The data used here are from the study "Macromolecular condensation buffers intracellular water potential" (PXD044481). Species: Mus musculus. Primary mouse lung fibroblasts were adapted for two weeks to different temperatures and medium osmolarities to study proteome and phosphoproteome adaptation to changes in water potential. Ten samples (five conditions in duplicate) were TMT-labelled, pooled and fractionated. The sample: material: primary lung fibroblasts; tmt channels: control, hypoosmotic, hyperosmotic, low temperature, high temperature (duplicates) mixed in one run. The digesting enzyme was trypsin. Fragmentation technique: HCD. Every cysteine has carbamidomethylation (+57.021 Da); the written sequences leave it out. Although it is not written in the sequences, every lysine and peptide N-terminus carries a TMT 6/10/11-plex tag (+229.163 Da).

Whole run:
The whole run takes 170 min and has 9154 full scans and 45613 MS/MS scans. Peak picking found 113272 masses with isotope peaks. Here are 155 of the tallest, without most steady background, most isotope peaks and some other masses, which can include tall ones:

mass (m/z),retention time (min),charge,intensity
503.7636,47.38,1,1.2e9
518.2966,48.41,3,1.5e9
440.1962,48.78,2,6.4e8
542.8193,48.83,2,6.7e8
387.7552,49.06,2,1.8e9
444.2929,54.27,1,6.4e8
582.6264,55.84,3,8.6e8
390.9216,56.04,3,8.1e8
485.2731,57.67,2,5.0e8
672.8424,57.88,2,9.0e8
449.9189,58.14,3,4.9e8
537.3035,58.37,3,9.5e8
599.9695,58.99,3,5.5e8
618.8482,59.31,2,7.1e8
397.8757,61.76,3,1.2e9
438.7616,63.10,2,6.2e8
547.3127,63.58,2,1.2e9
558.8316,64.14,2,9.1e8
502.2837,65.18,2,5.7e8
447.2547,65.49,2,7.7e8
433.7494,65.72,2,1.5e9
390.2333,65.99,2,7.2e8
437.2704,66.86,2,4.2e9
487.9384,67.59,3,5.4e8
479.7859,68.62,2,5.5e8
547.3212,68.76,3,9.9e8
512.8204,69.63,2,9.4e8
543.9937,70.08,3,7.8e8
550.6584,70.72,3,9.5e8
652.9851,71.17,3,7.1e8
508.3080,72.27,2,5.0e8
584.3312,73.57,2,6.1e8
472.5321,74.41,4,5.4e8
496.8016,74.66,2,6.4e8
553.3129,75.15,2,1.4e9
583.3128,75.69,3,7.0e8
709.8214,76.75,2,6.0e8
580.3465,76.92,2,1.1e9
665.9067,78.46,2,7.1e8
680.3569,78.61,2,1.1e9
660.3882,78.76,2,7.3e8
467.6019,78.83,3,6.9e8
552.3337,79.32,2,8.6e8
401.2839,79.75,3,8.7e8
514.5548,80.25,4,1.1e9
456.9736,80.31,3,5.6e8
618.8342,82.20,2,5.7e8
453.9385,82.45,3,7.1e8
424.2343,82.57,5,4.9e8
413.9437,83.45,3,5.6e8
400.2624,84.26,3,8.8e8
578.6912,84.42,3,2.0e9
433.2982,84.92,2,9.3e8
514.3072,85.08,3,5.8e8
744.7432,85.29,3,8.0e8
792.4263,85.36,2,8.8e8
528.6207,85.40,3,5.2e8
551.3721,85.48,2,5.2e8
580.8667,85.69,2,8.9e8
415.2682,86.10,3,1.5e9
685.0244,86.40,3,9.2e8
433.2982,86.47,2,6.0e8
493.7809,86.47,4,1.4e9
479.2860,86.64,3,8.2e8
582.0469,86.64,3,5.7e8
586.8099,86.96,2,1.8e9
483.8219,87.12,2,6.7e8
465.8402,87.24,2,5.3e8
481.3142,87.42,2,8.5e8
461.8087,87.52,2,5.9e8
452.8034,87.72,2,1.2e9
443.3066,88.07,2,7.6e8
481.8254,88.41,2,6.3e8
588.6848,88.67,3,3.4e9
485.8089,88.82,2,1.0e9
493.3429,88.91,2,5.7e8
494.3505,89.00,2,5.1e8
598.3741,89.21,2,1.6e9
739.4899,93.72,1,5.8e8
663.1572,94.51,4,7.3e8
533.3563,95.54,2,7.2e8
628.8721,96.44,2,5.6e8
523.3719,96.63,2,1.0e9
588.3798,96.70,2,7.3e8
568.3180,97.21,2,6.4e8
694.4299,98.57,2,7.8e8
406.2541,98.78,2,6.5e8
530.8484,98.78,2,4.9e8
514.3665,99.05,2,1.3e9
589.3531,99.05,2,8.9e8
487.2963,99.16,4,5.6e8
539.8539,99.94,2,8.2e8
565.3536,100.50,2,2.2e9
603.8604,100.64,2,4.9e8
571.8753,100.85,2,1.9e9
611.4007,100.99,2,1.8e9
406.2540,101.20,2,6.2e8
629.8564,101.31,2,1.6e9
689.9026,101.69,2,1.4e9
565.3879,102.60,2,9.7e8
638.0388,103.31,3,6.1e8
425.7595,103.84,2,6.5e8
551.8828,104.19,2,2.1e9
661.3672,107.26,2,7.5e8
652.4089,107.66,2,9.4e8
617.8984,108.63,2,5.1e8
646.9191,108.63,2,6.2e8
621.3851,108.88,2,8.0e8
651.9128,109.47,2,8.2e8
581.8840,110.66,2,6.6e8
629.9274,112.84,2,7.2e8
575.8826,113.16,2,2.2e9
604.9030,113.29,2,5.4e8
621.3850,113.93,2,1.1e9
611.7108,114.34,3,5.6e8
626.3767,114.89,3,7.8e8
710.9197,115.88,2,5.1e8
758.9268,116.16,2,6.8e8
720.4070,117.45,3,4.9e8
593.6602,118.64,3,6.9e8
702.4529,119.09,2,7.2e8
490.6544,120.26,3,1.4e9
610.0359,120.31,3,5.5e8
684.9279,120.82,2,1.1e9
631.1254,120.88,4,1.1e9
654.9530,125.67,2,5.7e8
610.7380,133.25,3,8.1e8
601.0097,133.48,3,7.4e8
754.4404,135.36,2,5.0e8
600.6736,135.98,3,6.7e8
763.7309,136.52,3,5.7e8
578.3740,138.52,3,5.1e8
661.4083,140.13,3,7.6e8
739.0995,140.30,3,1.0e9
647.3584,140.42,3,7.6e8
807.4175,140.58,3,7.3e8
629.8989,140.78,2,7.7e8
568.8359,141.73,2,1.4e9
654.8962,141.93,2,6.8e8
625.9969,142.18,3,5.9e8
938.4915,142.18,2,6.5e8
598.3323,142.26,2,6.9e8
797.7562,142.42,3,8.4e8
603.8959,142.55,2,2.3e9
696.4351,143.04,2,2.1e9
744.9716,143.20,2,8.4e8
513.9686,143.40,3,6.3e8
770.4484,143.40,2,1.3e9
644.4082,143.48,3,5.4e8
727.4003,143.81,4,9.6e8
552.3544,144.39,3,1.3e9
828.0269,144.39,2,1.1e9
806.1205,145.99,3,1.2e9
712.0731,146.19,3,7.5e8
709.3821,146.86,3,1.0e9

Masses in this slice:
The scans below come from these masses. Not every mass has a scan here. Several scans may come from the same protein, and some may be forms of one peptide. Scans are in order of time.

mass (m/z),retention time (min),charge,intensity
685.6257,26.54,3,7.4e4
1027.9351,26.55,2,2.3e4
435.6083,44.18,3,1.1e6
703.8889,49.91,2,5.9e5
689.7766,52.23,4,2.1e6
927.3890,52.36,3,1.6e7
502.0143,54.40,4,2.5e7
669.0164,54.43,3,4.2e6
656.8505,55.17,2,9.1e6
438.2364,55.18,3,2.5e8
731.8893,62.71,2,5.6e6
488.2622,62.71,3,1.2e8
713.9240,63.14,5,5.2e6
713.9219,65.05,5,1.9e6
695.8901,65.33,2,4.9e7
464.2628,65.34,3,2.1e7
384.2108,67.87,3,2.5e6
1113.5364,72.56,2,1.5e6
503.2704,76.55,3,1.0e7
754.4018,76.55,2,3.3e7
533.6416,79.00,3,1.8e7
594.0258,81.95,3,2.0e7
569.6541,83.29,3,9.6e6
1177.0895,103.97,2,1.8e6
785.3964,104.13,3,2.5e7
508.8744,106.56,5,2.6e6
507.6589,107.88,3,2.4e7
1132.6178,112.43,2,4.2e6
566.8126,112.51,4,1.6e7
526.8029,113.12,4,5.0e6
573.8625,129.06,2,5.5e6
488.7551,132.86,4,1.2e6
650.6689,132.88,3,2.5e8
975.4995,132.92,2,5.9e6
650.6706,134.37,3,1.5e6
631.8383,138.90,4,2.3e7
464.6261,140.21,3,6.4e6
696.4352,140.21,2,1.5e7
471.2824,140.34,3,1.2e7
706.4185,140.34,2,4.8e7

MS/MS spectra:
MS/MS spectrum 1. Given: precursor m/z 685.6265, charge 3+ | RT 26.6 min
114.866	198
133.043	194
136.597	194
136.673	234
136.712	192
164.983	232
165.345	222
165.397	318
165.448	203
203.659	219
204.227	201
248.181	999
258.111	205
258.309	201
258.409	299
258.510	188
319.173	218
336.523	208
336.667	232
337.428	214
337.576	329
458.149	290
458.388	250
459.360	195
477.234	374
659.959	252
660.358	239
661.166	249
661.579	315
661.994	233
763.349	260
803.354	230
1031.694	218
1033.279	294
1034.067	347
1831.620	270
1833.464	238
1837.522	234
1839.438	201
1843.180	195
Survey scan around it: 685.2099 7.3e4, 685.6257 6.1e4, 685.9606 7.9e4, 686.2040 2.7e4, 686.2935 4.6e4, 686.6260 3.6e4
Candidate sequences:
1) SCPNDCSNQGQCVSGR, probability 90%
Protein: Tenascin (Tnc, Q80YX1)
Assigned peaks:
| m/z | ion |
|---|---|
| 477.234 | b_2 |
| 763.349 | y_7 |
| 803.354 | b_5 |
| 319.173 | y_3 |
| 133.043 | immonium C(cam) |

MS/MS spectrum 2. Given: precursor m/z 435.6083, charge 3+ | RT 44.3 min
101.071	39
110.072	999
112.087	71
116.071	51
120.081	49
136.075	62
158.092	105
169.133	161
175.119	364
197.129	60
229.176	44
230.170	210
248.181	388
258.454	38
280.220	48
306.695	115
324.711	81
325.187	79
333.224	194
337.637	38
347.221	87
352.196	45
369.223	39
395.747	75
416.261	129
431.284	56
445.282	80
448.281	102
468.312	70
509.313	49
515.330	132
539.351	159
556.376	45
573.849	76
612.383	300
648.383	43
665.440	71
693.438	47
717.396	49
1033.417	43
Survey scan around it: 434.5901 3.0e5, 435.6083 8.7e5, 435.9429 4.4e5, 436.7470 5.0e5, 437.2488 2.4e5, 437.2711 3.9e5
Candidate sequences:
1) RVAHPVQLR, probability 99%
Protein: Kinesin-like protein KIF1B (Kif1b, Q60575)
Assigned peaks:
| m/z | ion |
|---|---|
| 110.072 | immonium H |
| 175.119 | y_1 |
| 612.383 | y_5 |
| 230.170 | tag ion |
| 169.133 | int PV-CO |
| 539.351 | b_3-NH3 |
| 515.330 | y_4 |
| 416.261 | y_3 |
| 306.695 | y_5 2+ |
| 158.092 | y_1-NH3 |
| 347.221 | b_4 2+ |
| 445.282 | b_6 2+ |
| 325.187 | int PVQ |
| 395.747 | b_5 2+ |
| 112.087 | immonium R-NH3 |
| 665.440 | a_4 |
| 468.312 | b_2-NH3 |
| 197.129 | int PV |
| 509.313 | b_7 2+ |
| 693.438 | b_4 |
| 556.376 | b_3 |
| 101.071 | immonium Q |

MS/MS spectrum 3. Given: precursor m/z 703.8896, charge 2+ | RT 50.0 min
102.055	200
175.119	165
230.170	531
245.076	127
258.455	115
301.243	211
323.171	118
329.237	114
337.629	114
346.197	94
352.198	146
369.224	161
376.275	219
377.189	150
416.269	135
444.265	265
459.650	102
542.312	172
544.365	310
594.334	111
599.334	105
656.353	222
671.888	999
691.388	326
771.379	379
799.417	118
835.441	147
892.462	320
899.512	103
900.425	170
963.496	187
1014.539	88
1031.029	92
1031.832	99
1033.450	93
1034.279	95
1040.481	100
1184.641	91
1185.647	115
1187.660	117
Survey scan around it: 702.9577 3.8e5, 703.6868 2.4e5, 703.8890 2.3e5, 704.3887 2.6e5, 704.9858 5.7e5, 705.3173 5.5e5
Candidate sequences:
1) VDM(+15.99)ASNPAK, probability 98%
Protein: Tenascin (Tnc, Q80YX1)
Assigned peaks:
| m/z | ion |
|---|---|
| 671.888 | prec-CH4SO 2+ |
| 230.170 | tag ion |
| 544.365 | y_3 |
| 444.265 | b_2 |
| 376.275 | y_1 |
| 301.243 | a_1 |
| 416.269 | a_2 |
| 799.417 | b_6-CH4SO |
| 329.237 | b_1 |
| 899.512 | y_7-CH4SO |
| 1014.539 | y_8-CH4SO |

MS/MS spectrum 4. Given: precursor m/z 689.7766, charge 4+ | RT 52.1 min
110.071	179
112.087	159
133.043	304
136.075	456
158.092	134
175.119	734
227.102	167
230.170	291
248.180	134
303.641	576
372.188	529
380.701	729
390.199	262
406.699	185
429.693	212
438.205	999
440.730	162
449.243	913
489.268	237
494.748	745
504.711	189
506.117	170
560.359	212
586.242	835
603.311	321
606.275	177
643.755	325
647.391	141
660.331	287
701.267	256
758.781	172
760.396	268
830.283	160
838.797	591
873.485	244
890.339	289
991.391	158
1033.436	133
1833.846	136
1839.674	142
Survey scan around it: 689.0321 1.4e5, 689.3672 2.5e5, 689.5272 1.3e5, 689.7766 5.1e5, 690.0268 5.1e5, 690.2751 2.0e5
Candidate sequences:
1) CVNGM(+15.99)CICDDDYTGEDCRDR, probability 90%
Protein: Tenascin (Tnc, Q80YX1)
Assigned peaks:
| m/z | ion |
|---|---|
| 586.242 | y_9 2+ |
| 175.119 | y_1 |
| 838.797 | y_13 2+ |
| 303.641 | y_4 2+ |
| 136.075 | immonium Y |
| 643.755 | y_10 2+ |
| 603.311 | b_3 |
| 133.043 | immonium C(cam) |
| 230.170 | tag ion |
| 890.339 | y_7-NH3 |
| 660.331 | b_4 |
| 390.199 | b_1 |
| 701.267 | y_11 2+ |
| 489.268 | b_2 |
| 504.711 | y_8 2+ |
| 606.275 | y_4 |
| 758.781 | y_12 2+ |
| 506.117 | int CDDD |
| 830.283 | y_13-NH3 2+ |
| 112.087 | immonium R-NH3 |
| 991.391 | y_8-NH3 |
| 158.092 | y_1-NH3 |

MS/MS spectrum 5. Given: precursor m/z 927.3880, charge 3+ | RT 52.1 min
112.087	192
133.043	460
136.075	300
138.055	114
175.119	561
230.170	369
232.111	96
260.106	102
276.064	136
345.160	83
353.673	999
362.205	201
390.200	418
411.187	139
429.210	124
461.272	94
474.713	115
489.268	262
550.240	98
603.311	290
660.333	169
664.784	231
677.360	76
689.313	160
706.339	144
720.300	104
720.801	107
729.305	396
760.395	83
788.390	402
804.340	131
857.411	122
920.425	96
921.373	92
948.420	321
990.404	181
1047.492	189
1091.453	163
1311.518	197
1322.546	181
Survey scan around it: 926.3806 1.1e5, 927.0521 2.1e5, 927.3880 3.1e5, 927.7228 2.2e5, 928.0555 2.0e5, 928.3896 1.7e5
Candidate sequences:
1) CVNGQCVCDEGYTGEDCSQRR picked at isotope +1, probability 99%
Protein: Tenascin (Tnc, Q80YX1)
Assigned peaks:
| m/z | ion |
|---|---|
| 353.673 | y_5 2+ |
| 175.119 | y_1 |
| 133.043 | immonium C(cam) |
| 390.200 | b_1 |
| 788.390 | b_5 |
| 729.305 | y_12 2+ |
| 230.170 | tag ion |
| 948.420 | b_6 |
| 136.075 | immonium Y |
| 603.311 | b_3 |
| 489.268 | b_2 |
| 664.784 | y_11 2+ |
| 362.205 | a_1 |
| 112.087 | immonium R-NH3 |
| 1047.492 | b_7 |
| 1322.546 | b_9 |
| 990.404 | y_8-NH3 |
| 660.333 | b_4 |
| 1091.453 | y_9-NH3 |
| 689.313 | y_5-NH3 |
| 706.339 | y_5 |
| 411.187 | y_6 2+ |
| 276.064 | int CD |
| 804.340 | y_6-NH3 |
| 720.801 | y_12-H2O 2+ iso1 |
| 720.300 | y_12-H2O 2+ |
| 260.106 | int CV |
| 920.425 | a_6 |
| 232.111 | int CV-CO |
| 461.272 | a_2 |
| 921.373 | prec-NH3 3+ |
| 345.160 | y_5-NH3 2+ |
| 760.395 | a_5 |

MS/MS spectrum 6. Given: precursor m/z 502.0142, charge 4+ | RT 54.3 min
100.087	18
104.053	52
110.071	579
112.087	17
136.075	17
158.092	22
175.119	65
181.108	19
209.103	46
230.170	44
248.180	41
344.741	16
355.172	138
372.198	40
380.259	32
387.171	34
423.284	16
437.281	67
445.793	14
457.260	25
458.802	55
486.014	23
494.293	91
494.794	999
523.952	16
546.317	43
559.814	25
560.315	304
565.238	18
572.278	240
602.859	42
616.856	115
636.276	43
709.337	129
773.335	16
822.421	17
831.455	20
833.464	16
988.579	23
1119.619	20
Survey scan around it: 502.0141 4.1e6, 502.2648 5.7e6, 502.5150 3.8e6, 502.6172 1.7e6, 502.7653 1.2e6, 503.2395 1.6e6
Candidate sequences:
1) KTANDMIHAENM(+15.99)R, probability 99%
Protein: Moesin (Msn, P26041)
Assigned peaks:
| m/z | ion |
|---|---|
| 494.794 | b_5 2+ |
| 110.071 | immonium H |
| 560.315 | b_6 2+ |
| 572.278 | y_5-CH4SO |
| 355.172 | y_6-CH4SO 2+ |
| 709.337 | y_6-CH4SO |
| 616.856 | b_7 2+ |
| 437.281 | b_4 2+ |
| 175.119 | y_1 |
| 104.053 | immonium M |
| 209.103 | int HA |
| 230.170 | tag ion |
| 636.276 | y_5 |
| 372.198 | y_3-CH4SO |
| 387.171 | y_6 2+ |
| 380.259 | b_3 2+ |
| 457.260 | b_8 3+ |
| 486.014 | prec-CH4SO 4+ |
| 988.579 | b_5 |
| 158.092 | y_1-NH3 |
| 1119.619 | b_6 |
| 181.108 | int HA-CO |
| 565.238 | y_4 |
| 112.087 | immonium R-NH3 |
| 822.421 | y_7-CH4SO |
| 773.335 | y_6 |
| 523.952 | b_10 3+ |
| 344.741 | b_2 2+ |

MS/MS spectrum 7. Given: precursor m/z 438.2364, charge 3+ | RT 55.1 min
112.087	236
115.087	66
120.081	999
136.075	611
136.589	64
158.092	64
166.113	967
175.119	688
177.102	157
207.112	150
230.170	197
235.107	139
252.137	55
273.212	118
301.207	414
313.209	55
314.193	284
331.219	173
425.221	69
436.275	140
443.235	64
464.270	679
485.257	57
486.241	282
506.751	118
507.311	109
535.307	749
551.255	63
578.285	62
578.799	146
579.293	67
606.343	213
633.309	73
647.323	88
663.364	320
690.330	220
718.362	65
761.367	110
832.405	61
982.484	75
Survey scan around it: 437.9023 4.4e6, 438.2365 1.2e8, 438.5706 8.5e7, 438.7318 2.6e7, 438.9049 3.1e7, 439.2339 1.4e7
Candidate sequences:
1) AYAAGFGDRR, probability 99%
Protein: Tenascin (Tnc, Q80YX1)
Assigned peaks:
| m/z | ion |
|---|---|
| 120.081 | immonium F |
| 166.113 | y_2 2+ |
| 535.307 | b_3 |
| 175.119 | y_1 |
| 464.270 | b_2 |
| 136.075 | immonium Y |
| 301.207 | b_1 |
| 663.364 | b_5 |
| 314.193 | y_2-NH3 |
| 486.241 | y_4-NH3 |
| 112.087 | immonium R-NH3 |
| 690.330 | y_6-NH3 |
| 606.343 | b_4 |
| 230.170 | tag ion |
| 331.219 | y_2 |
| 207.112 | int YA-CO |
| 436.275 | a_2 |
| 235.107 | int YA |
| 273.212 | a_1 |
| 506.751 | y_9 2+ |
| 761.367 | y_7-NH3 |
| 507.311 | a_3 |
| 982.484 | b_8 |
| 633.309 | y_5-NH3 |
| 425.221 | y_8 2+ |
| 158.092 | y_1-NH3 |
| 832.405 | y_8-NH3 |
| 485.257 | y_4-H2O |
| 313.209 | y_2-H2O |
| 252.137 | y_4 2+ |

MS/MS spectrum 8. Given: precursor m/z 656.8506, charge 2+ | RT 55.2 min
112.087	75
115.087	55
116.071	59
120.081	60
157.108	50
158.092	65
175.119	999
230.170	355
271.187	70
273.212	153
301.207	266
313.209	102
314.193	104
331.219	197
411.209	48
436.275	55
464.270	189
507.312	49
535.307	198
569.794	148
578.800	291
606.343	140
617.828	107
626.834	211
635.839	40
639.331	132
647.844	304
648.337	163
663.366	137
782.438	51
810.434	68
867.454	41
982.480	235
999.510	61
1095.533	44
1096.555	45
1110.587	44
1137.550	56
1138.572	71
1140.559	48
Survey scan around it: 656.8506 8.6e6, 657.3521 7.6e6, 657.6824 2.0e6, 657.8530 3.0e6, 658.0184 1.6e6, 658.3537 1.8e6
Same neutral mass as scan 7, at another charge and at about the same time. Shared peaks include scan 7's b_1, b_2, b_3, b_4, b_5, b_8, y_1 and y_2.
Candidate sequences:
1) AYAAGFGDRR, probability 99%
Protein: Tenascin (Tnc, Q80YX1)
Assigned peaks:
| m/z | ion |
|---|---|
| 175.119 | y_1 |
| 230.170 | tag ion |
| 647.844 | prec-H2O 2+ |
| 301.207 | b_1 |
| 982.480 | b_8 |
| 535.307 | b_3 |
| 331.219 | y_2 |
| 464.270 | b_2 |
| 648.337 | prec-NH3 2+ |
| 273.212 | a_1 |
| 569.794 | b_9 2+ |
| 606.343 | b_4 |
| 663.366 | b_5 |
| 314.193 | y_2-NH3 |
| 313.209 | y_2-H2O |
| 112.087 | immonium R-NH3 |
| 1138.572 | b_9 |
| 810.434 | b_6 |
| 158.092 | y_1-NH3 |
| 120.081 | immonium F |
| 436.275 | a_2 |
| 782.438 | a_6 |
| 157.108 | y_1-H2O |
| 507.312 | a_3 |
| 1110.587 | a_9 |
| 867.454 | b_7 |

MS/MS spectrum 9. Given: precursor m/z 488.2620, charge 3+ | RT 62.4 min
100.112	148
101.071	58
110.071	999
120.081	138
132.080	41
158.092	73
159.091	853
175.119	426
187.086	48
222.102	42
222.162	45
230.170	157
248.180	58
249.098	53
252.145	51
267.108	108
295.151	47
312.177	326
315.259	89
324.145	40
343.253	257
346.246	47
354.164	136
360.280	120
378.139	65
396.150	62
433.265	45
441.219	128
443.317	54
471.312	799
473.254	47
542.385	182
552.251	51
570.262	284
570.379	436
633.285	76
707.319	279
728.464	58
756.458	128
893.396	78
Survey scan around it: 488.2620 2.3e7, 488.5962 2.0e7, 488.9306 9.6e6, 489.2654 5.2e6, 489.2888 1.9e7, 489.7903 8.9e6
Candidate sequences:
1) IQVWHEEHR, probability 99%
Protein: Moesin (Msn, P26041)
Assigned peaks:
| m/z | ion |
|---|---|
| 110.071 | immonium H |
| 159.091 | immonium W |
| 471.312 | b_2 |
| 570.379 | b_3 |
| 175.119 | y_1 |
| 312.177 | y_2 |
| 570.262 | y_4 |
| 707.319 | y_5 |
| 343.253 | b_1 |
| 542.385 | a_3 |
| 230.170 | tag ion |
| 354.164 | y_5 2+ |
| 441.219 | y_3 |
| 756.458 | b_4 |
| 267.108 | int HE |
| 315.259 | a_1 |
| 893.396 | y_6 |
| 158.092 | y_1-NH3 |
| 378.139 | int HEE-H2O |
| 396.150 | int HEE |
| 101.071 | immonium Q |
| 728.464 | a_4 |
| 443.317 | a_2 |
| 249.098 | int HE-H2O |
| 552.251 | y_4-H2O |
| 295.151 | y_2-NH3 |
| 324.145 | int WH |

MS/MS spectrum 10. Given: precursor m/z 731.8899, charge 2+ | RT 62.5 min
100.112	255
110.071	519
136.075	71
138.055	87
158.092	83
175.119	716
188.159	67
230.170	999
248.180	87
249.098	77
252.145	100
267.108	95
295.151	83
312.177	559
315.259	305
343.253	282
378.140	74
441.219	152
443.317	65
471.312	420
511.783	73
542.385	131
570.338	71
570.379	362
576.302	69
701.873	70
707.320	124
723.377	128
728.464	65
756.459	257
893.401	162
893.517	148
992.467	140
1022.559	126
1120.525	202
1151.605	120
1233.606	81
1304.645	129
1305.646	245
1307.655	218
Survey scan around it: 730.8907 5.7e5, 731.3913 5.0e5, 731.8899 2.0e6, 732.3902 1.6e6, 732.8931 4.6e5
Same neutral mass as scan 9, in a different charge state and at about the same time. Shared peaks include scan 9's b_2, b_3, b_4, y_1, y_2, y_3, y_5 and y_6.
Candidate sequences:
1) IQVWHEEHR, probability 99%
Protein: Moesin (Msn, P26041)
Assigned peaks:
| m/z | ion |
|---|---|
| 230.170 | tag ion |
| 175.119 | y_1 |
| 312.177 | y_2 |
| 110.071 | immonium H |
| 471.312 | b_2 |
| 570.379 | b_3 |
| 315.259 | a_1 |
| 343.253 | b_1 |
| 756.459 | b_4 |
| 1120.525 | y_8 |
| 893.401 | y_6 |
| 441.219 | y_3 |
| 893.517 | b_5 |
| 992.467 | y_7 |
| 542.385 | a_3 |
| 723.377 | prec-NH3 2+ |
| 1022.559 | b_6 |
| 707.320 | y_5 |
| 1151.605 | b_7 |
| 267.108 | int HE |
| 295.151 | y_2-NH3 |
| 158.092 | y_1-NH3 |
| 249.098 | int HE-H2O |
| 511.783 | b_6 2+ |
| 576.302 | b_7 2+ |
| 728.464 | a_4 |
| 443.317 | a_2 |

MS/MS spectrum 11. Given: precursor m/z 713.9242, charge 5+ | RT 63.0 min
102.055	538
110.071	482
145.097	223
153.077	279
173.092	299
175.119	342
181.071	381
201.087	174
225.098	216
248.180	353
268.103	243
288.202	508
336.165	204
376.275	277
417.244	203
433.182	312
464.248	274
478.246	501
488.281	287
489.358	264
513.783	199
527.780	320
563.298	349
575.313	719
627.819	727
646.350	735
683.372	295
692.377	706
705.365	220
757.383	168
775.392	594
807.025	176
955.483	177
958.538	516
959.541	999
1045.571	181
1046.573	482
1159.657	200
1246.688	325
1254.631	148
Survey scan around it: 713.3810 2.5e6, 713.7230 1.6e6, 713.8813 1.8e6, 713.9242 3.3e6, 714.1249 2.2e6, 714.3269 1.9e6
Candidate sequences:
1) TAMSTPHVAEPAENEHDEQDENGAEASAELR picked at isotope +1, probability 80%
2) TAMSTPHVAEPAENEHDEQDEN(+0.98)GAEASAELR, probability 5%
Protein: Moesin (Msn, P26041)
Assigned peaks under the best match:
| m/z | ion |
|---|---|
| 646.350 | y_6 |
| 627.819 | b_10 2+ |
| 575.313 | y_5 |
| 775.392 | y_7 |
| 102.055 | immonium E |
| 288.202 | y_2 |
| 478.246 | b_7 2+ |
| 110.071 | immonium H |
| 563.298 | b_9 2+ |
| 175.119 | y_1 |
| 527.780 | b_8 2+ |
| 173.092 | int AE-CO |
| 488.281 | y_4 |
| 336.165 | int TPH |
| 417.244 | y_3 |
| 955.483 | b_7 |
| 807.025 | b_20 3+ |
| 201.087 | int AE |
| 757.383 | y_7-H2O |
| 1254.631 | b_10 |

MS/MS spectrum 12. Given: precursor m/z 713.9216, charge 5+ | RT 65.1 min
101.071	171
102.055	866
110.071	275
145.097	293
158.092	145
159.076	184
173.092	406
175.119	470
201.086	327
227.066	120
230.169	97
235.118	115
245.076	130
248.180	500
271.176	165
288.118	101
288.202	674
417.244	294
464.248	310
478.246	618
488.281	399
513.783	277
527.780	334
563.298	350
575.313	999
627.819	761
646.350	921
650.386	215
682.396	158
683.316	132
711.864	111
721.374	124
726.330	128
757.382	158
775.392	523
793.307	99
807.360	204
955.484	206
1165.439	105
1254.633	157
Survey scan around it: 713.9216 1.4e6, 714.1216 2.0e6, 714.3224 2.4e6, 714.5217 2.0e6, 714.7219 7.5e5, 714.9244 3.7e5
Candidate sequences:
1) TAMSTPHVAEPAENEHDEQDEN(+0.98)GAEASAELR, probability 45%
2) TAMSTPHVAEPAEN(+0.98)EHDEQDENGAEASAELR, probability 25%
3) TAMSTPHVAEPAENEHDEQDENGAEASAELR picked at isotope +1, probability 15%
4) TAMSTPHVAEPAENEHDEQ(+0.98)DENGAEASAELR, probability 5%
Protein: Moesin (Msn, P26041)
Assigned peaks under the best match:
| m/z | ion |
|---|---|
| 575.313 | y_5 |
| 646.350 | y_6 |
| 102.055 | immonium E |
| 627.819 | b_10 2+ |
| 288.202 | y_2 |
| 478.246 | b_7 2+ |
| 775.392 | y_7 |
| 175.119 | y_1 |
| 173.092 | int AE-CO |
| 488.281 | y_4 |
| 563.298 | b_9 2+ |
| 527.780 | b_8 2+ |
| 201.086 | int AE |
| 417.244 | y_3 |
| 110.071 | immonium H |
| 955.484 | b_7 |
| 159.076 | int AS |
| 101.071 | immonium Q |
| 271.176 | y_2-NH3 |
| 757.382 | y_7-H2O |
| 1254.633 | b_10 |
| 158.092 | y_1-NH3 |
| 245.076 | int DE |
| 721.374 | b_5 |
| 227.066 | int DE-H2O |
| 235.118 | int PH |
| 711.864 | b_12 2+ |
| 288.118 | int EAS |
| 230.169 | tag ion |

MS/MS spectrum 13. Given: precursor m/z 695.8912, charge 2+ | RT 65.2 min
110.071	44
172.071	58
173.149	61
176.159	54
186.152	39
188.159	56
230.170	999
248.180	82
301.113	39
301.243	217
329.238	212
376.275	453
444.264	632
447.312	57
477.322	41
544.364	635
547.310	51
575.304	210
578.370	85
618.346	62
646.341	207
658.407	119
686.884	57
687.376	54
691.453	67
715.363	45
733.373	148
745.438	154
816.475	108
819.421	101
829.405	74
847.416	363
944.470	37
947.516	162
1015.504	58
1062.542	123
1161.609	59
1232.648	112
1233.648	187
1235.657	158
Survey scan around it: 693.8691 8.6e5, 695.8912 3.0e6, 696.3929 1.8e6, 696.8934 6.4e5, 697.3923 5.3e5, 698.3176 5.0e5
Relative to scan 3, the neutral mass is about 16.00 Da lighter. Shared peaks include scan 3's b_1, b_2, y_1 and y_3.
Candidate sequences:
1) VDMASNPAK, probability 99%
Protein: Tenascin (Tnc, Q80YX1)
Assigned peaks:
| m/z | ion |
|---|---|
| 230.170 | tag ion |
| 544.364 | y_3 |
| 444.264 | b_2 |
| 376.275 | y_1 |
| 847.416 | b_6 |
| 301.243 | a_1 |
| 329.238 | b_1 |
| 575.304 | b_3 |
| 646.341 | b_4 |
| 947.516 | y_7 |
| 745.438 | y_5 |
| 733.373 | b_5 |
| 1062.542 | y_8 |
| 658.407 | y_4 |
| 816.475 | y_6 |
| 819.421 | a_6 |
| 829.405 | b_6-H2O |
| 618.346 | a_4 |
| 1015.504 | b_8 |
| 447.312 | y_2 |
| 686.884 | prec-H2O 2+ |
| 687.376 | prec-NH3 2+ |
| 547.310 | a_3 |
| 715.363 | b_5-H2O |
| 944.470 | b_7 |

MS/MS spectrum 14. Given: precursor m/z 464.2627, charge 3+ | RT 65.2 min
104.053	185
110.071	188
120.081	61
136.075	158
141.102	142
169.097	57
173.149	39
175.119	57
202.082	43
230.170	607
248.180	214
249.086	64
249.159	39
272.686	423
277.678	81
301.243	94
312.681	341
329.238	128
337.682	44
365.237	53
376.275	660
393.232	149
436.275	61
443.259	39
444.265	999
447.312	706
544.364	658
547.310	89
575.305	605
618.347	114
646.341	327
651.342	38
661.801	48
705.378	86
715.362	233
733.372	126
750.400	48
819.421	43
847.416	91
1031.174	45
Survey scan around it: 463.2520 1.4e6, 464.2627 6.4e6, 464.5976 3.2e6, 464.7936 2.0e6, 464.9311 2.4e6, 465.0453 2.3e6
The same neutral mass as scan 13, at another charge and at about the same time. Recurring here: scan 13's b_2, b_3, b_4, b_5, b_6, y_1, y_2 and y_3.
Candidate sequences:
1) VDMASNPAK, probability 99%
Protein: Tenascin (Tnc, Q80YX1)
Assigned peaks:
| m/z | ion |
|---|---|
| 444.265 | b_2 |
| 447.312 | y_2 |
| 376.275 | y_1 |
| 544.364 | y_3 |
| 230.170 | tag ion |
| 575.305 | b_3 |
| 272.686 | y_3 2+ |
| 646.341 | b_4 |
| 715.362 | b_5-H2O |
| 104.053 | immonium M |
| 141.102 | int PA-CO |
| 329.238 | b_1 |
| 733.372 | b_5 |
| 618.347 | a_4 |
| 301.243 | a_1 |
| 847.416 | b_6 |
| 547.310 | a_3 |
| 705.378 | a_5 |
| 169.097 | int PA |
| 819.421 | a_6 |
| 202.082 | int SN |

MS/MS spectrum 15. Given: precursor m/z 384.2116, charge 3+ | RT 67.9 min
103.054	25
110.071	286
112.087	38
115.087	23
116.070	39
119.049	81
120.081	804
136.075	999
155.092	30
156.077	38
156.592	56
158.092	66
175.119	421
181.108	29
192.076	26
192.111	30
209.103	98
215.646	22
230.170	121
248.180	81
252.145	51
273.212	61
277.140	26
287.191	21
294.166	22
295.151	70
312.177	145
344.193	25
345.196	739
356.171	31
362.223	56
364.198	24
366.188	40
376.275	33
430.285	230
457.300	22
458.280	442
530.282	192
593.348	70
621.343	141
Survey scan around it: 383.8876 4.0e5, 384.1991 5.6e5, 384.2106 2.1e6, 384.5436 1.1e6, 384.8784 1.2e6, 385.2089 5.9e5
Candidate sequences:
1) DIYFAHR, probability 99%
Protein: Sphingomyelin phosphodiesterase 2 (Smpd2, O70572)
Assigned peaks:
| m/z | ion |
|---|---|
| 136.075 | immonium Y |
| 120.081 | immonium F |
| 345.196 | b_1 |
| 458.280 | b_2 |
| 175.119 | y_1 |
| 110.071 | immonium H |
| 430.285 | a_2 |
| 530.282 | y_4 |
| 312.177 | y_2 |
| 621.343 | b_3 |
| 230.170 | tag ion |
| 209.103 | int AH |
| 295.151 | y_2-NH3 |
| 593.348 | a_3 |
| 158.092 | y_1-NH3 |
| 156.592 | y_2 2+ |
| 366.188 | y_3-NH3 |
| 112.087 | immonium R-NH3 |
| 356.171 | int FAH |
| 192.111 | y_3 2+ |
| 181.108 | int AH-CO |
| 294.166 | y_2-H2O |

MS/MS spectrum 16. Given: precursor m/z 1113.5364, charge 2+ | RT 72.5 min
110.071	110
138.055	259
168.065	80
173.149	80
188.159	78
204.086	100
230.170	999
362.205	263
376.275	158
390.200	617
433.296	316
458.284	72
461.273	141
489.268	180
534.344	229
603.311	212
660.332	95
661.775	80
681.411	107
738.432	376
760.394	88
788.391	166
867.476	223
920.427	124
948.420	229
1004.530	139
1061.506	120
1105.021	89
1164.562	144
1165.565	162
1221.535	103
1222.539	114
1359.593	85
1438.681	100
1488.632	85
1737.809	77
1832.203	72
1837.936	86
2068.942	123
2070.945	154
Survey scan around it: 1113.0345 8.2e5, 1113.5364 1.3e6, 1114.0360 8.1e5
Candidate sequences:
1) CVNGQCICHEGFTGK picked at isotope +1, probability 99%
Protein: Tenascin (Tnc, Q80YX1)
Assigned peaks:
| m/z | ion |
|---|---|
| 230.170 | tag ion |
| 390.200 | b_1 |
| 738.432 | y_5 |
| 433.296 | y_2 |
| 362.205 | a_1 |
| 534.344 | y_3 |
| 948.420 | b_6 |
| 867.476 | y_6 |
| 603.311 | b_3 |
| 489.268 | b_2 |
| 788.391 | b_5 |
| 1165.565 | y_8 iso1 |
| 376.275 | y_1 |
| 1164.562 | y_8 |
| 461.273 | a_2 |
| 1004.530 | y_7 |
| 920.427 | a_6 |
| 1061.506 | b_7 |
| 1222.539 | b_8 iso1 |
| 110.071 | immonium H |
| 681.411 | y_4 |
| 1221.535 | b_8 |
| 660.332 | b_4 |
| 760.394 | a_5 |

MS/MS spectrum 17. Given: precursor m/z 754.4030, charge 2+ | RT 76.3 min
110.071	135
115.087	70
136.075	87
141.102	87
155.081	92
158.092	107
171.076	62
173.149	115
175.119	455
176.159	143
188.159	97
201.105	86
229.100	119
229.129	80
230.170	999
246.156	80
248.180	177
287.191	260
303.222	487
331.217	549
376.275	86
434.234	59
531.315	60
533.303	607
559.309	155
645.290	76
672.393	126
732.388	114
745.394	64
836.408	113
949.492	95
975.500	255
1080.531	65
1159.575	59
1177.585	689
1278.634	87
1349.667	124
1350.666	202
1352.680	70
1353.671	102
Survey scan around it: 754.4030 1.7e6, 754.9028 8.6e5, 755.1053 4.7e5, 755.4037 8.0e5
Candidate sequences:
1) TPMLSTDVSTAR, probability 99%
Protein: Tenascin (Tnc, Q80YX1)
Assigned peaks:
| m/z | ion |
|---|---|
| 230.170 | tag ion |
| 1177.585 | y_11 |
| 533.303 | y_5 |
| 331.217 | b_1 |
| 303.222 | a_1 |
| 175.119 | y_1 |
| 975.500 | b_7 |
| 559.309 | b_3 |
| 672.393 | b_4 |
| 229.100 | int PM |
| 836.408 | y_8 |
| 158.092 | y_1-NH3 |
| 949.492 | y_9 |
| 201.105 | int PM-CO |
| 229.129 | y_2-NH3 |
| 246.156 | y_2 |
| 645.290 | int PMLSTD |
| 1080.531 | y_10 |
| 745.394 | prec-H2O 2+ |
| 531.315 | a_3 |
| 1159.575 | y_11-H2O |
| 434.234 | y_4 |

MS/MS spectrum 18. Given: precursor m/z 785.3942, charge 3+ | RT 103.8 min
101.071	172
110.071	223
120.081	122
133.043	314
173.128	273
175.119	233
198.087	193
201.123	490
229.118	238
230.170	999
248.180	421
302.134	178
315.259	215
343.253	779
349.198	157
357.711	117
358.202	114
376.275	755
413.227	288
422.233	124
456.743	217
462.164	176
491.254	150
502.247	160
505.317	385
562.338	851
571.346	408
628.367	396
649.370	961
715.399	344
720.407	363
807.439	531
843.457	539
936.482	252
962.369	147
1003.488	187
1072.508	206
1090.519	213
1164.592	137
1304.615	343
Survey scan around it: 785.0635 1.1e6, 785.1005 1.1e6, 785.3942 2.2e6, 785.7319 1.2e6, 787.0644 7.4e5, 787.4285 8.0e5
Candidate sequences:
1) LPMGSQCSVDLESASGEK picked at isotope +1, probability 99%
Protein: Tenascin (Tnc, Q80YX1)
Assigned peaks:
| m/z | ion |
|---|---|
| 230.170 | tag ion |
| 649.370 | y_4 |
| 562.338 | y_3 |
| 343.253 | b_1 |
| 376.275 | y_1 |
| 843.457 | b_6 |
| 807.439 | y_6 |
| 201.123 | int DL-CO |
| 571.346 | b_3 |
| 628.367 | b_4 |
| 505.317 | y_2 |
| 720.407 | y_5 |
| 715.399 | b_5 |
| 1304.615 | b_10 |
| 133.043 | immonium C(cam) |
| 936.482 | y_7 |
| 229.118 | int DL |
| 315.259 | a_1 |
| 1090.519 | b_8 |
| 1072.508 | b_8-H2O |
| 1003.488 | b_7 |
| 302.134 | int SVD |
| 462.164 | int CSVD |
| 101.071 | immonium Q |
| 1164.592 | y_9 |

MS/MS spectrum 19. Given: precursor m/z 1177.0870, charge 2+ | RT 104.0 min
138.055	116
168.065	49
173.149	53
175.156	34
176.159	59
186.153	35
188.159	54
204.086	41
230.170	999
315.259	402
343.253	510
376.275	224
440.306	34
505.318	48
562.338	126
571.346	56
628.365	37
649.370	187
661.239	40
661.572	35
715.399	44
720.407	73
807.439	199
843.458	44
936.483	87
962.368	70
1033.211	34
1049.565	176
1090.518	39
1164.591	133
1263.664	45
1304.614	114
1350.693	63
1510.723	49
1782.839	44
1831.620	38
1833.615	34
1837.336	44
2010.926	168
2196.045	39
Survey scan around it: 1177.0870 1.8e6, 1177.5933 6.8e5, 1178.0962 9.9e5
Candidate sequences:
1) LPMGSQCSVDLESASGEK, probability 99%
Protein: Tenascin (Tnc, Q80YX1)
Assigned peaks:
| m/z | ion |
|---|---|
| 230.170 | tag ion |
| 343.253 | b_1 |
| 315.259 | a_1 |
| 376.275 | y_1 |
| 807.439 | y_6 |
| 649.370 | y_4 |
| 1049.565 | y_8 |
| 2010.926 | y_17 |
| 1164.591 | y_9 |
| 562.338 | y_3 |
| 1304.614 | b_10 |
| 936.483 | y_7 |
| 720.407 | y_5 |
| 1350.693 | y_11 |
| 571.346 | b_3 |
| 1510.723 | y_12 |
| 505.318 | y_2 |
| 1263.664 | y_10 |
| 843.458 | b_6 |
| 1782.839 | y_15 |
| 715.399 | b_5 |
| 661.239 | int PMGSQC |
| 1090.518 | b_8 |
| 628.365 | b_4 |
| 440.306 | b_2 |

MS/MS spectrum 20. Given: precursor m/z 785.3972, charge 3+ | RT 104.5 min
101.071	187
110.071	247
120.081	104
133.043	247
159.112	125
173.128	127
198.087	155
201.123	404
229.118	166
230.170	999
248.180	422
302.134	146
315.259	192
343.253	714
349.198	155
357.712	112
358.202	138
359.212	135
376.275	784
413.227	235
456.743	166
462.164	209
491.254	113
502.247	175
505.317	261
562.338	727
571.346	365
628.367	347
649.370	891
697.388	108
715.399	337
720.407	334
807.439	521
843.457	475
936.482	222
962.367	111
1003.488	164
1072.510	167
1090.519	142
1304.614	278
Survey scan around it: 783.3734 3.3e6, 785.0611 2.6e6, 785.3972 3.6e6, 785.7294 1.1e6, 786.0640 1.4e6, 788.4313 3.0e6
Candidate sequences:
1) LPMGSQCSVDLESASGEK picked at isotope +1, probability 99%
Protein: Tenascin (Tnc, Q80YX1)
Assigned peaks:
| m/z | ion |
|---|---|
| 230.170 | tag ion |
| 649.370 | y_4 |
| 376.275 | y_1 |
| 562.338 | y_3 |
| 343.253 | b_1 |
| 807.439 | y_6 |
| 843.457 | b_6 |
| 201.123 | int DL-CO |
| 571.346 | b_3 |
| 628.367 | b_4 |
| 715.399 | b_5 |
| 720.407 | y_5 |
| 1304.614 | b_10 |
| 505.317 | y_2 |
| 133.043 | immonium C(cam) |
| 936.482 | y_7 |
| 462.164 | int CSVD |
| 315.259 | a_1 |
| 101.071 | immonium Q |
| 1072.510 | b_8-H2O |
| 229.118 | int DL |
| 1003.488 | b_7 |
| 302.134 | int SVD |
| 1090.519 | b_8 |
| 697.388 | b_5-H2O |

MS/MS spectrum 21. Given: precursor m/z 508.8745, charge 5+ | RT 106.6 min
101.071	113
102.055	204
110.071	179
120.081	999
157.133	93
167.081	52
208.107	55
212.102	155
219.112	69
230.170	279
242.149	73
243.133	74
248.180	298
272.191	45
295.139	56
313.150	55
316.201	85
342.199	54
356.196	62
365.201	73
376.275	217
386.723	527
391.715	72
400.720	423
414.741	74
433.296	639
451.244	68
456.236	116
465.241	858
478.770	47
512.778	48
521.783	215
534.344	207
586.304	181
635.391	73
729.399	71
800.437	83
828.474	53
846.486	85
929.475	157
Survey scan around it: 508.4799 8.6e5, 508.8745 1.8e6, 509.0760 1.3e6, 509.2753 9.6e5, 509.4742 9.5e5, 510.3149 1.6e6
Candidate sequences:
1) VTTM(+15.99)DAELEFAIQPNTTGK, probability 90%
Protein: Moesin (Msn, P26041) (or a close relative)
Assigned peaks:
| m/z | ion |
|---|---|
| 120.081 | immonium F |
| 433.296 | y_2 |
| 230.170 | tag ion |
| 376.275 | y_1 |
| 534.344 | y_3 |
| 102.055 | immonium E |
| 929.475 | b_7-CH4SO |
| 101.071 | immonium Q |
| 846.486 | y_6 |
| 800.437 | b_6-CH4SO |
| 414.741 | y_6-H2O 2+ |
| 635.391 | y_4 |
| 729.399 | b_5-CH4SO |
| 295.139 | int PNT-H2O |
| 313.150 | int PNT |
| 828.474 | y_6-H2O |
| 478.770 | y_7-H2O 2+ |

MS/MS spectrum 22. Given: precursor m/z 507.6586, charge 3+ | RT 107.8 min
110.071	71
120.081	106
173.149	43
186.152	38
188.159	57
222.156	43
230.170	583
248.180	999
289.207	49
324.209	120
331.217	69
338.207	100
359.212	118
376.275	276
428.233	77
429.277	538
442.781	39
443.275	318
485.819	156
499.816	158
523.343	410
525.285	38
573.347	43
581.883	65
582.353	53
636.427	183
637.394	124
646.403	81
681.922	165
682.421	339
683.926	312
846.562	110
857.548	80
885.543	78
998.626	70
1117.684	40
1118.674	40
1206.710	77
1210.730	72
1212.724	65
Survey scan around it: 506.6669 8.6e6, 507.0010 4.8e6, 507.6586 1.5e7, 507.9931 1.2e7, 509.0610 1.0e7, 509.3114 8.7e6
Candidate sequences: not identified

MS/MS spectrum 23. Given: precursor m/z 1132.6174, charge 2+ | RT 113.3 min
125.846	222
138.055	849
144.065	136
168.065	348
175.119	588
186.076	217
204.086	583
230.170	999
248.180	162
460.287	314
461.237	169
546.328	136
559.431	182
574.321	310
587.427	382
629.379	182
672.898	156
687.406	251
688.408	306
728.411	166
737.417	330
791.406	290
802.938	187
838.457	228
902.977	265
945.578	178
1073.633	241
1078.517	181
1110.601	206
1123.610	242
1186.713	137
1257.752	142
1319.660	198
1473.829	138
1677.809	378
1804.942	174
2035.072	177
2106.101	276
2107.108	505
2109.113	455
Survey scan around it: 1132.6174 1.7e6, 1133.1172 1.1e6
Candidate sequences:
1) KTQEQLASEMAELTAR, probability 99%
Protein: Moesin (Msn, P26041)
Assigned peaks:
| m/z | ion |
|---|---|
| 230.170 | tag ion |
| 175.119 | y_1 |
| 587.427 | b_1 |
| 1677.809 | y_15 |
| 737.417 | b_9 2+ |
| 460.287 | y_4 |
| 791.406 | y_7 |
| 902.977 | b_12 2+ |
| 1123.610 | prec-H2O 2+ |
| 1073.633 | b_5 |
| 838.457 | b_11 2+ |
| 1319.660 | y_12 |
| 802.938 | b_10 2+ |
| 559.431 | a_1 |
| 1078.517 | y_10 |
| 945.578 | b_4 |
| 1804.942 | b_12 |
| 728.411 | b_9-H2O 2+ |
| 672.898 | b_8 2+ |
| 1257.752 | b_7 |
| 1473.829 | b_9 |
| 1186.713 | b_6 |

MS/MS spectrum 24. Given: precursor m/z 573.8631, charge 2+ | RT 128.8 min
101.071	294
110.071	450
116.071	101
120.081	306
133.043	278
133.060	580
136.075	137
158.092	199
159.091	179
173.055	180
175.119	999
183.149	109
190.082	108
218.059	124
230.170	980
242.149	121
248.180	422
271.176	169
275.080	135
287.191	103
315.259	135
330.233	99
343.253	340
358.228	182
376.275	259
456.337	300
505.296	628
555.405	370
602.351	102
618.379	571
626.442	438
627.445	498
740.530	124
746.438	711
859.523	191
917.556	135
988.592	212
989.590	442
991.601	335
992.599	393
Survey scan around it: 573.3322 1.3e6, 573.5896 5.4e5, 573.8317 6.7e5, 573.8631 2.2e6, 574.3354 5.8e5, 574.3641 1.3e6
Candidate sequences:
1) GAFIQLLR, probability 98%
Protein: Nucleolar GTP-binding protein 2 (Gnl2, Q99LH1)
Assigned peaks:
| m/z | ion |
|---|---|
| 175.119 | y_1 |
| 230.170 | tag ion |
| 746.438 | b_5 |
| 505.296 | b_3 |
| 618.379 | b_4 |
| 120.081 | immonium F |
| 101.071 | immonium Q |
| 158.092 | y_1-NH3 |
| 859.523 | b_6 |
| 358.228 | b_2 |
| 271.176 | y_2-NH3 |
| 287.191 | b_1 |
| 330.233 | a_2 |

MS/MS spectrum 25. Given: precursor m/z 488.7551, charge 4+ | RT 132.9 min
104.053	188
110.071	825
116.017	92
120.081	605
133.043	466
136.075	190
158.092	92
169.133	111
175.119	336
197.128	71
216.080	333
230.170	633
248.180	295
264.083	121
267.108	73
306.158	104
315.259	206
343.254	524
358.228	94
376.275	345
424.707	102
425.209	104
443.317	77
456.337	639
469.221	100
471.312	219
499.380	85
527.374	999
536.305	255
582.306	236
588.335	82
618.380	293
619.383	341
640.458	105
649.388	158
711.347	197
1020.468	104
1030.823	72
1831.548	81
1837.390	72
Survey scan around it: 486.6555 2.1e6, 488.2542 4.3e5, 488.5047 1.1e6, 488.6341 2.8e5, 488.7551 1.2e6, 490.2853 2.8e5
Candidate sequences:
1) ILALCMGNHELYMR picked at isotope +2, probability 95%
Protein: Moesin (Msn, P26041) (or a close relative)
Assigned peaks:
| m/z | ion |
|---|---|
| 527.374 | b_3 |
| 110.071 | immonium H |
| 456.337 | b_2 |
| 230.170 | tag ion |
| 343.254 | b_1 |
| 133.043 | immonium C(cam) |
| 175.119 | y_1 |
| 582.306 | y_4 |
| 315.259 | a_1 |
| 711.347 | y_5 |
| 136.075 | immonium Y |
| 104.053 | immonium M |
| 640.458 | b_4 |
| 425.209 | y_6 2+ iso1 |
| 306.158 | y_2 |
| 424.707 | y_6 2+ |
| 469.221 | y_3 |
| 158.092 | y_1-NH3 |
| 499.380 | a_3 |
| 267.108 | int HE |

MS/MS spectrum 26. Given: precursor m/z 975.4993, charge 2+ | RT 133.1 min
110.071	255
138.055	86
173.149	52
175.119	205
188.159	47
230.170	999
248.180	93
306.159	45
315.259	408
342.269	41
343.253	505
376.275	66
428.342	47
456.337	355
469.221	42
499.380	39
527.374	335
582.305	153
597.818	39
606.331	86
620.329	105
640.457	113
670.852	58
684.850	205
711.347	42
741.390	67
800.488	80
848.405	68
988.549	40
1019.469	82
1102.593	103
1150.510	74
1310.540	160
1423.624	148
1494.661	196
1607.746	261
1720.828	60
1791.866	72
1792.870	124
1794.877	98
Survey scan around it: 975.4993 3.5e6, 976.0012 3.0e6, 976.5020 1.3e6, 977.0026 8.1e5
Candidate sequences:
1) ILALCMGNHELYMR, probability 99%
Protein: Moesin (Msn, P26041) (or a close relative)
Assigned peaks:
| m/z | ion |
|---|---|
| 230.170 | tag ion |
| 343.253 | b_1 |
| 315.259 | a_1 |
| 456.337 | b_2 |
| 527.374 | b_3 |
| 1607.746 | y_13 |
| 110.071 | immonium H |
| 684.850 | b_10 2+ |
| 175.119 | y_1 |
| 1494.661 | y_12 |
| 1310.540 | y_10 |
| 582.305 | y_4 |
| 1423.624 | y_11 |
| 640.457 | b_4 |
| 620.329 | b_9 2+ |
| 1102.593 | b_8 |
| 1019.469 | y_8 |
| 800.488 | b_5 |
| 1150.510 | y_9 |
| 848.405 | y_6 |
| 741.390 | b_11 2+ |
| 428.342 | a_2 |
| 306.159 | y_2 |
| 711.347 | y_5 |
| 469.221 | y_3 |
| 988.549 | b_7 |
| 499.380 | a_3 |

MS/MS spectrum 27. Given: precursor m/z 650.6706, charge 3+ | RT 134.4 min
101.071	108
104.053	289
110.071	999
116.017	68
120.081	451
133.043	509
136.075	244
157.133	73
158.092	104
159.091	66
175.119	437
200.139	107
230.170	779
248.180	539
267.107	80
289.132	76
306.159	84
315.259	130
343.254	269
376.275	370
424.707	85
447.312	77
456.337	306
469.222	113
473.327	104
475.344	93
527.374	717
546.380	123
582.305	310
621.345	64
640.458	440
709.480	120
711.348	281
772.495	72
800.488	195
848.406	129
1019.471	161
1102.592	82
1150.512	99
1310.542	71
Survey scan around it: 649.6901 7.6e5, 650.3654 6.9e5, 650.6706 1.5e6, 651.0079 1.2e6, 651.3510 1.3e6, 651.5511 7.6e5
The same neutral mass as scan 26, in a different charge state. Shared peaks include scan 26's y_2, y_3, y_4, y_5, y_6, y_8, y_9 and y_10.
Candidate sequences:
1) ILALCMGNHELYMR, probability 99%
Protein: Moesin (Msn, P26041) (or a close relative)
Assigned peaks:
| m/z | ion |
|---|---|
| 110.071 | immonium H |
| 230.170 | tag ion |
| 527.374 | b_3 |
| 133.043 | immonium C(cam) |
| 640.458 | b_4 |
| 175.119 | y_1 |
| 582.305 | y_4 |
| 456.337 | b_2 |
| 104.053 | immonium M |
| 711.348 | y_5 |
| 343.254 | b_1 |
| 136.075 | immonium Y |
| 800.488 | b_5 |
| 1019.471 | y_8 |
| 315.259 | a_1 |
| 848.406 | y_6 |
| 469.222 | y_3 |
| 158.092 | y_1-NH3 |
| 1150.512 | y_9 |
| 424.707 | y_6 2+ |
| 306.159 | y_2 |
| 1102.592 | b_8 |
| 267.107 | int HE |
| 289.132 | y_2-NH3 |
| 772.495 | a_5 |
| 1310.542 | y_10 |

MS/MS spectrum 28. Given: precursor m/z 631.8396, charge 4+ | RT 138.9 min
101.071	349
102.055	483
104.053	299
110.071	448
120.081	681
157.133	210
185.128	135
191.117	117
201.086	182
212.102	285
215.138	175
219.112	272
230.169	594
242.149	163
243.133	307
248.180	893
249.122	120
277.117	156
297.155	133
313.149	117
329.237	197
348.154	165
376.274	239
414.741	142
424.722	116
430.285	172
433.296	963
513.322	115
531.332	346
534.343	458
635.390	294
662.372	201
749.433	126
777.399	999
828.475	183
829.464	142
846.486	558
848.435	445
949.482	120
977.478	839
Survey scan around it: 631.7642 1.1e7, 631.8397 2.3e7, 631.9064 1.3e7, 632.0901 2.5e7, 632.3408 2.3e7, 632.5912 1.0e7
Relative to scan 21, the neutral mass is about 16.01 Da lighter. Recurring here: scan 21's y_1, y_2, y_3, y_4 and y_6.
Candidate sequences:
1) VTTMDAELEFAIQPNTTGK, probability 99%
Protein: Moesin (Msn, P26041) (or a close relative)
Assigned peaks:
| m/z | ion |
|---|---|
| 777.399 | b_5 |
| 433.296 | y_2 |
| 977.478 | b_7 |
| 120.081 | immonium F |
| 230.169 | tag ion |
| 846.486 | y_6 |
| 102.055 | immonium E |
| 534.343 | y_3 |
| 848.435 | b_6 |
| 101.071 | immonium Q |
| 531.332 | b_3 |
| 243.133 | int EL |
| 104.053 | immonium M |
| 635.390 | y_4 |
| 212.102 | int PN |
| 219.112 | int FA |
| 376.274 | y_1 |
| 157.133 | int AI-CO |
| 662.372 | b_4 |
| 329.237 | b_1 |
| 828.475 | y_6-H2O |
| 201.086 | int AE |
| 215.138 | int EL-CO |
| 430.285 | b_2 |
| 348.154 | int EFA |
| 242.149 | int IQ |
| 277.117 | int EF |
| 414.741 | y_6-H2O 2+ |
| 829.464 | y_6-NH3 |
| 185.128 | int AI |
| 749.433 | y_5 |
| 249.122 | int EF-CO |
| 949.482 | a_7 |
| 191.117 | int FA-CO |
| 313.149 | int PNT |
| 513.322 | b_3-H2O |

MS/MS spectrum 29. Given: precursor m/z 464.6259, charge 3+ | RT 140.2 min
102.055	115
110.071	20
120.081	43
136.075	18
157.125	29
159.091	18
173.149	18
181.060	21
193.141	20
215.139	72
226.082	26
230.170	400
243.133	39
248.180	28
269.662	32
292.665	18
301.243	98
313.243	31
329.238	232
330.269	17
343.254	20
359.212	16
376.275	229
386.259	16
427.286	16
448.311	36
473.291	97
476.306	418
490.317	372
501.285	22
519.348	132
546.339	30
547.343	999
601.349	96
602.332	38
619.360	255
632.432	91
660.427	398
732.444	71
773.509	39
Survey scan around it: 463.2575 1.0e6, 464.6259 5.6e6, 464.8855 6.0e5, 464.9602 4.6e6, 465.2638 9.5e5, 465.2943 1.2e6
Candidate sequences:
1) VFAILENK, probability 99%
Protein: Tenascin (Tnc, Q80YX1)
Assigned peaks:
| m/z | ion |
|---|---|
| 547.343 | b_3 |
| 476.306 | b_2 |
| 230.170 | tag ion |
| 660.427 | b_4 |
| 490.317 | y_2 |
| 619.360 | y_3 |
| 329.238 | b_1 |
| 376.275 | y_1 |
| 519.348 | a_3 |
| 102.055 | immonium E |
| 301.243 | a_1 |
| 473.291 | y_2-NH3 |
| 601.349 | y_3-H2O |
| 632.432 | a_4 |
| 215.139 | int LE-CO |
| 732.444 | y_4 |
| 120.081 | immonium F |
| 773.509 | b_5 |
| 243.133 | int LE |
| 602.332 | y_3-NH3 |
| 448.311 | a_2 |

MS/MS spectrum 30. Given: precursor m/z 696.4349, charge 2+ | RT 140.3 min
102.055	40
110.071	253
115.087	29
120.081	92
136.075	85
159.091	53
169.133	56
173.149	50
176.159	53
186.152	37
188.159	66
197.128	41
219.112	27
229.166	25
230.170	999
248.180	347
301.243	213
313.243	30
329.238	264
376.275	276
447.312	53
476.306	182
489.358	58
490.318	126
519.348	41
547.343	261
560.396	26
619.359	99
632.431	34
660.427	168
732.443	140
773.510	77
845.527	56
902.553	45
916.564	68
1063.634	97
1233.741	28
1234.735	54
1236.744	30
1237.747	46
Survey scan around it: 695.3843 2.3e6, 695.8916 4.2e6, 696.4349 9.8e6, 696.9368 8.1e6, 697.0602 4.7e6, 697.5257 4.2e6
The same neutral mass as scan 29, in a different charge state and at about the same time. The peaks in common include scan 29's b_2, b_3, b_4, b_5, y_1, y_2, y_3 and y_4.
Candidate sequences:
1) VFAILENK, probability 99%
Protein: Tenascin (Tnc, Q80YX1)
Assigned peaks:
| m/z | ion |
|---|---|
| 230.170 | tag ion |
| 376.275 | y_1 |
| 329.238 | b_1 |
| 547.343 | b_3 |
| 301.243 | a_1 |
| 476.306 | b_2 |
| 660.427 | b_4 |
| 732.443 | y_4 |
| 490.318 | y_2 |
| 619.359 | y_3 |
| 1063.634 | y_7 |
| 120.081 | immonium F |
| 773.510 | b_5 |
| 916.564 | y_6 |
| 845.527 | y_5 |
| 902.553 | b_6 |
| 519.348 | a_3 |
| 102.055 | immonium E |
| 632.431 | a_4 |
| 219.112 | int FA |

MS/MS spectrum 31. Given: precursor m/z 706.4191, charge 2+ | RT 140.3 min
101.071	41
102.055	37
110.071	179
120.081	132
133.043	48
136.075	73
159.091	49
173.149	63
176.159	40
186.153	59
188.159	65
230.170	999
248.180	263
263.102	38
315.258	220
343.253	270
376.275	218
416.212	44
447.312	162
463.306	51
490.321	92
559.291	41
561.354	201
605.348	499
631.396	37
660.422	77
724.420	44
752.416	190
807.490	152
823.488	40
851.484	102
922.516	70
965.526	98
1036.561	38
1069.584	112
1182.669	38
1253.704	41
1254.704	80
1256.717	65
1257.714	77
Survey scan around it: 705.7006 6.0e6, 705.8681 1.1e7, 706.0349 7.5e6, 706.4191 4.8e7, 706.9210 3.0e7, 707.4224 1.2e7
Candidate sequences:
1) LFDFVNAK, probability 99%
Protein: FACT complex subunit SSRP1 (Ssrp1, Q08943)
Assigned peaks:
| m/z | ion |
|---|---|
| 230.170 | tag ion |
| 605.348 | b_3 |
| 343.253 | b_1 |
| 315.258 | a_1 |
| 376.275 | y_1 |
| 561.354 | y_3 |
| 752.416 | b_4 |
| 447.312 | y_2 |
| 807.490 | y_5 |
| 120.081 | immonium F |
| 1069.584 | y_7 |
| 851.484 | b_5 |
| 965.526 | b_6 |
| 490.321 | b_2 |
| 660.422 | y_4 |
| 922.516 | y_6 |
| 724.420 | a_4 |
| 823.488 | a_5 |
| 263.102 | int FD |
| 1036.561 | b_7 |

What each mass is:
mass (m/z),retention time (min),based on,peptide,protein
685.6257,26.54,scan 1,SCPNDCSNQGQCVSGR,Tnc
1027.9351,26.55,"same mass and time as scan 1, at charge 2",SCPNDCSNQGQCVSGR,Tnc
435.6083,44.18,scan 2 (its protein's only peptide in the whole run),RVAHPVQLR,Kif1b (rests on one peptide)
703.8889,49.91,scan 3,VDM(+15.99)ASNPAK,Tnc
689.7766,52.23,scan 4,CVNGM(+15.99)CICDDDYTGEDCRDR,Tnc
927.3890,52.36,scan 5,CVNGQCVCDEGYTGEDCSQRR picked at isotope +1,Tnc
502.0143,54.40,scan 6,KTANDMIHAENM(+15.99)R,Msn
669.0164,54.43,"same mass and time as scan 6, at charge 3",KTANDMIHAENM(+15.99)R,Msn
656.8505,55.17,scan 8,AYAAGFGDRR,Tnc
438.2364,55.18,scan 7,AYAAGFGDRR,Tnc
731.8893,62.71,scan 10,IQVWHEEHR,Msn
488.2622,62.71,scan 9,IQVWHEEHR,Msn
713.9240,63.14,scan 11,TAMSTPHVAEPAENEHDEQDENGAEASAELR picked at isotope +1 (uncertain),Msn
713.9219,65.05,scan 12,TAMSTPHVAEPAENEHDEQDEN(+0.98)GAEASAELR (uncertain),Msn
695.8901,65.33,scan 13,VDMASNPAK,Tnc
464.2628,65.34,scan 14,VDMASNPAK,Tnc
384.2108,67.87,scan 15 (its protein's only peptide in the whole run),DIYFAHR,Smpd2 (rests on one peptide)
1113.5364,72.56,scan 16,CVNGQCICHEGFTGK picked at isotope +1,Tnc
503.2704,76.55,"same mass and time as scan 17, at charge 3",TPMLSTDVSTAR,Tnc
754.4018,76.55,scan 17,TPMLSTDVSTAR,Tnc
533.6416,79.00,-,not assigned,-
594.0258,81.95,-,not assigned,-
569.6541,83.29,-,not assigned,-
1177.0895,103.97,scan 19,LPMGSQCSVDLESASGEK,Tnc
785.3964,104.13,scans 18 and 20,LPMGSQCSVDLESASGEK picked at isotope +1,Tnc
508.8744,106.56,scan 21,VTTM(+15.99)DAELEFAIQPNTTGK,Msn (or a close relative)
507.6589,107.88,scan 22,not assigned,-
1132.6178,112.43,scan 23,KTQEQLASEMAELTAR,Msn
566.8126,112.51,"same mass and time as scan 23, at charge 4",KTQEQLASEMAELTAR,Msn
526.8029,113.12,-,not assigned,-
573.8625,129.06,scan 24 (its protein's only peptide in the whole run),GAFIQLLR,Gnl2 (rests on one peptide)
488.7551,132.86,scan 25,ILALCMGNHELYMR picked at isotope +2,Msn (or a close relative)
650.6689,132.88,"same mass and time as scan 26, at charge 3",ILALCMGNHELYMR,Msn (or a close relative)
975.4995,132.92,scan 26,ILALCMGNHELYMR,Msn (or a close relative)
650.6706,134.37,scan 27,ILALCMGNHELYMR,Msn (or a close relative)
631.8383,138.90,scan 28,VTTMDAELEFAIQPNTTGK,Msn (or a close relative)
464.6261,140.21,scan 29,VFAILENK,Tnc
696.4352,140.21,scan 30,VFAILENK,Tnc
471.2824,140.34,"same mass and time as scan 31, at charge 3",LFDFVNAK,Ssrp1
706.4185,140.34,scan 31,LFDFVNAK,Ssrp1

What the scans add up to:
- Scans 1, 3, 4, 5, 7, 8, 13, 14, 16, 17, 18, 19, 20, 29 and 30: 9 peptides of Tenascin (Tnc, Q80YX1). These scans cover residues 58-75, 418-438, 480-499, 542-556, 593-608, 692-699, 878-886, 1335-1346 and 1951-1960 of its 2110 residues.
- Scans 6, 9, 10, 11, 12, 21, 23, 25, 26, 27 and 28: 6 peptides of Moesin (Msn, P26041). These scans cover residues 9-27, 172-180, 280-293, 412-427, 465-495 and 538-550 of its 577 residues. 2 of the peptides could also come from a close relative.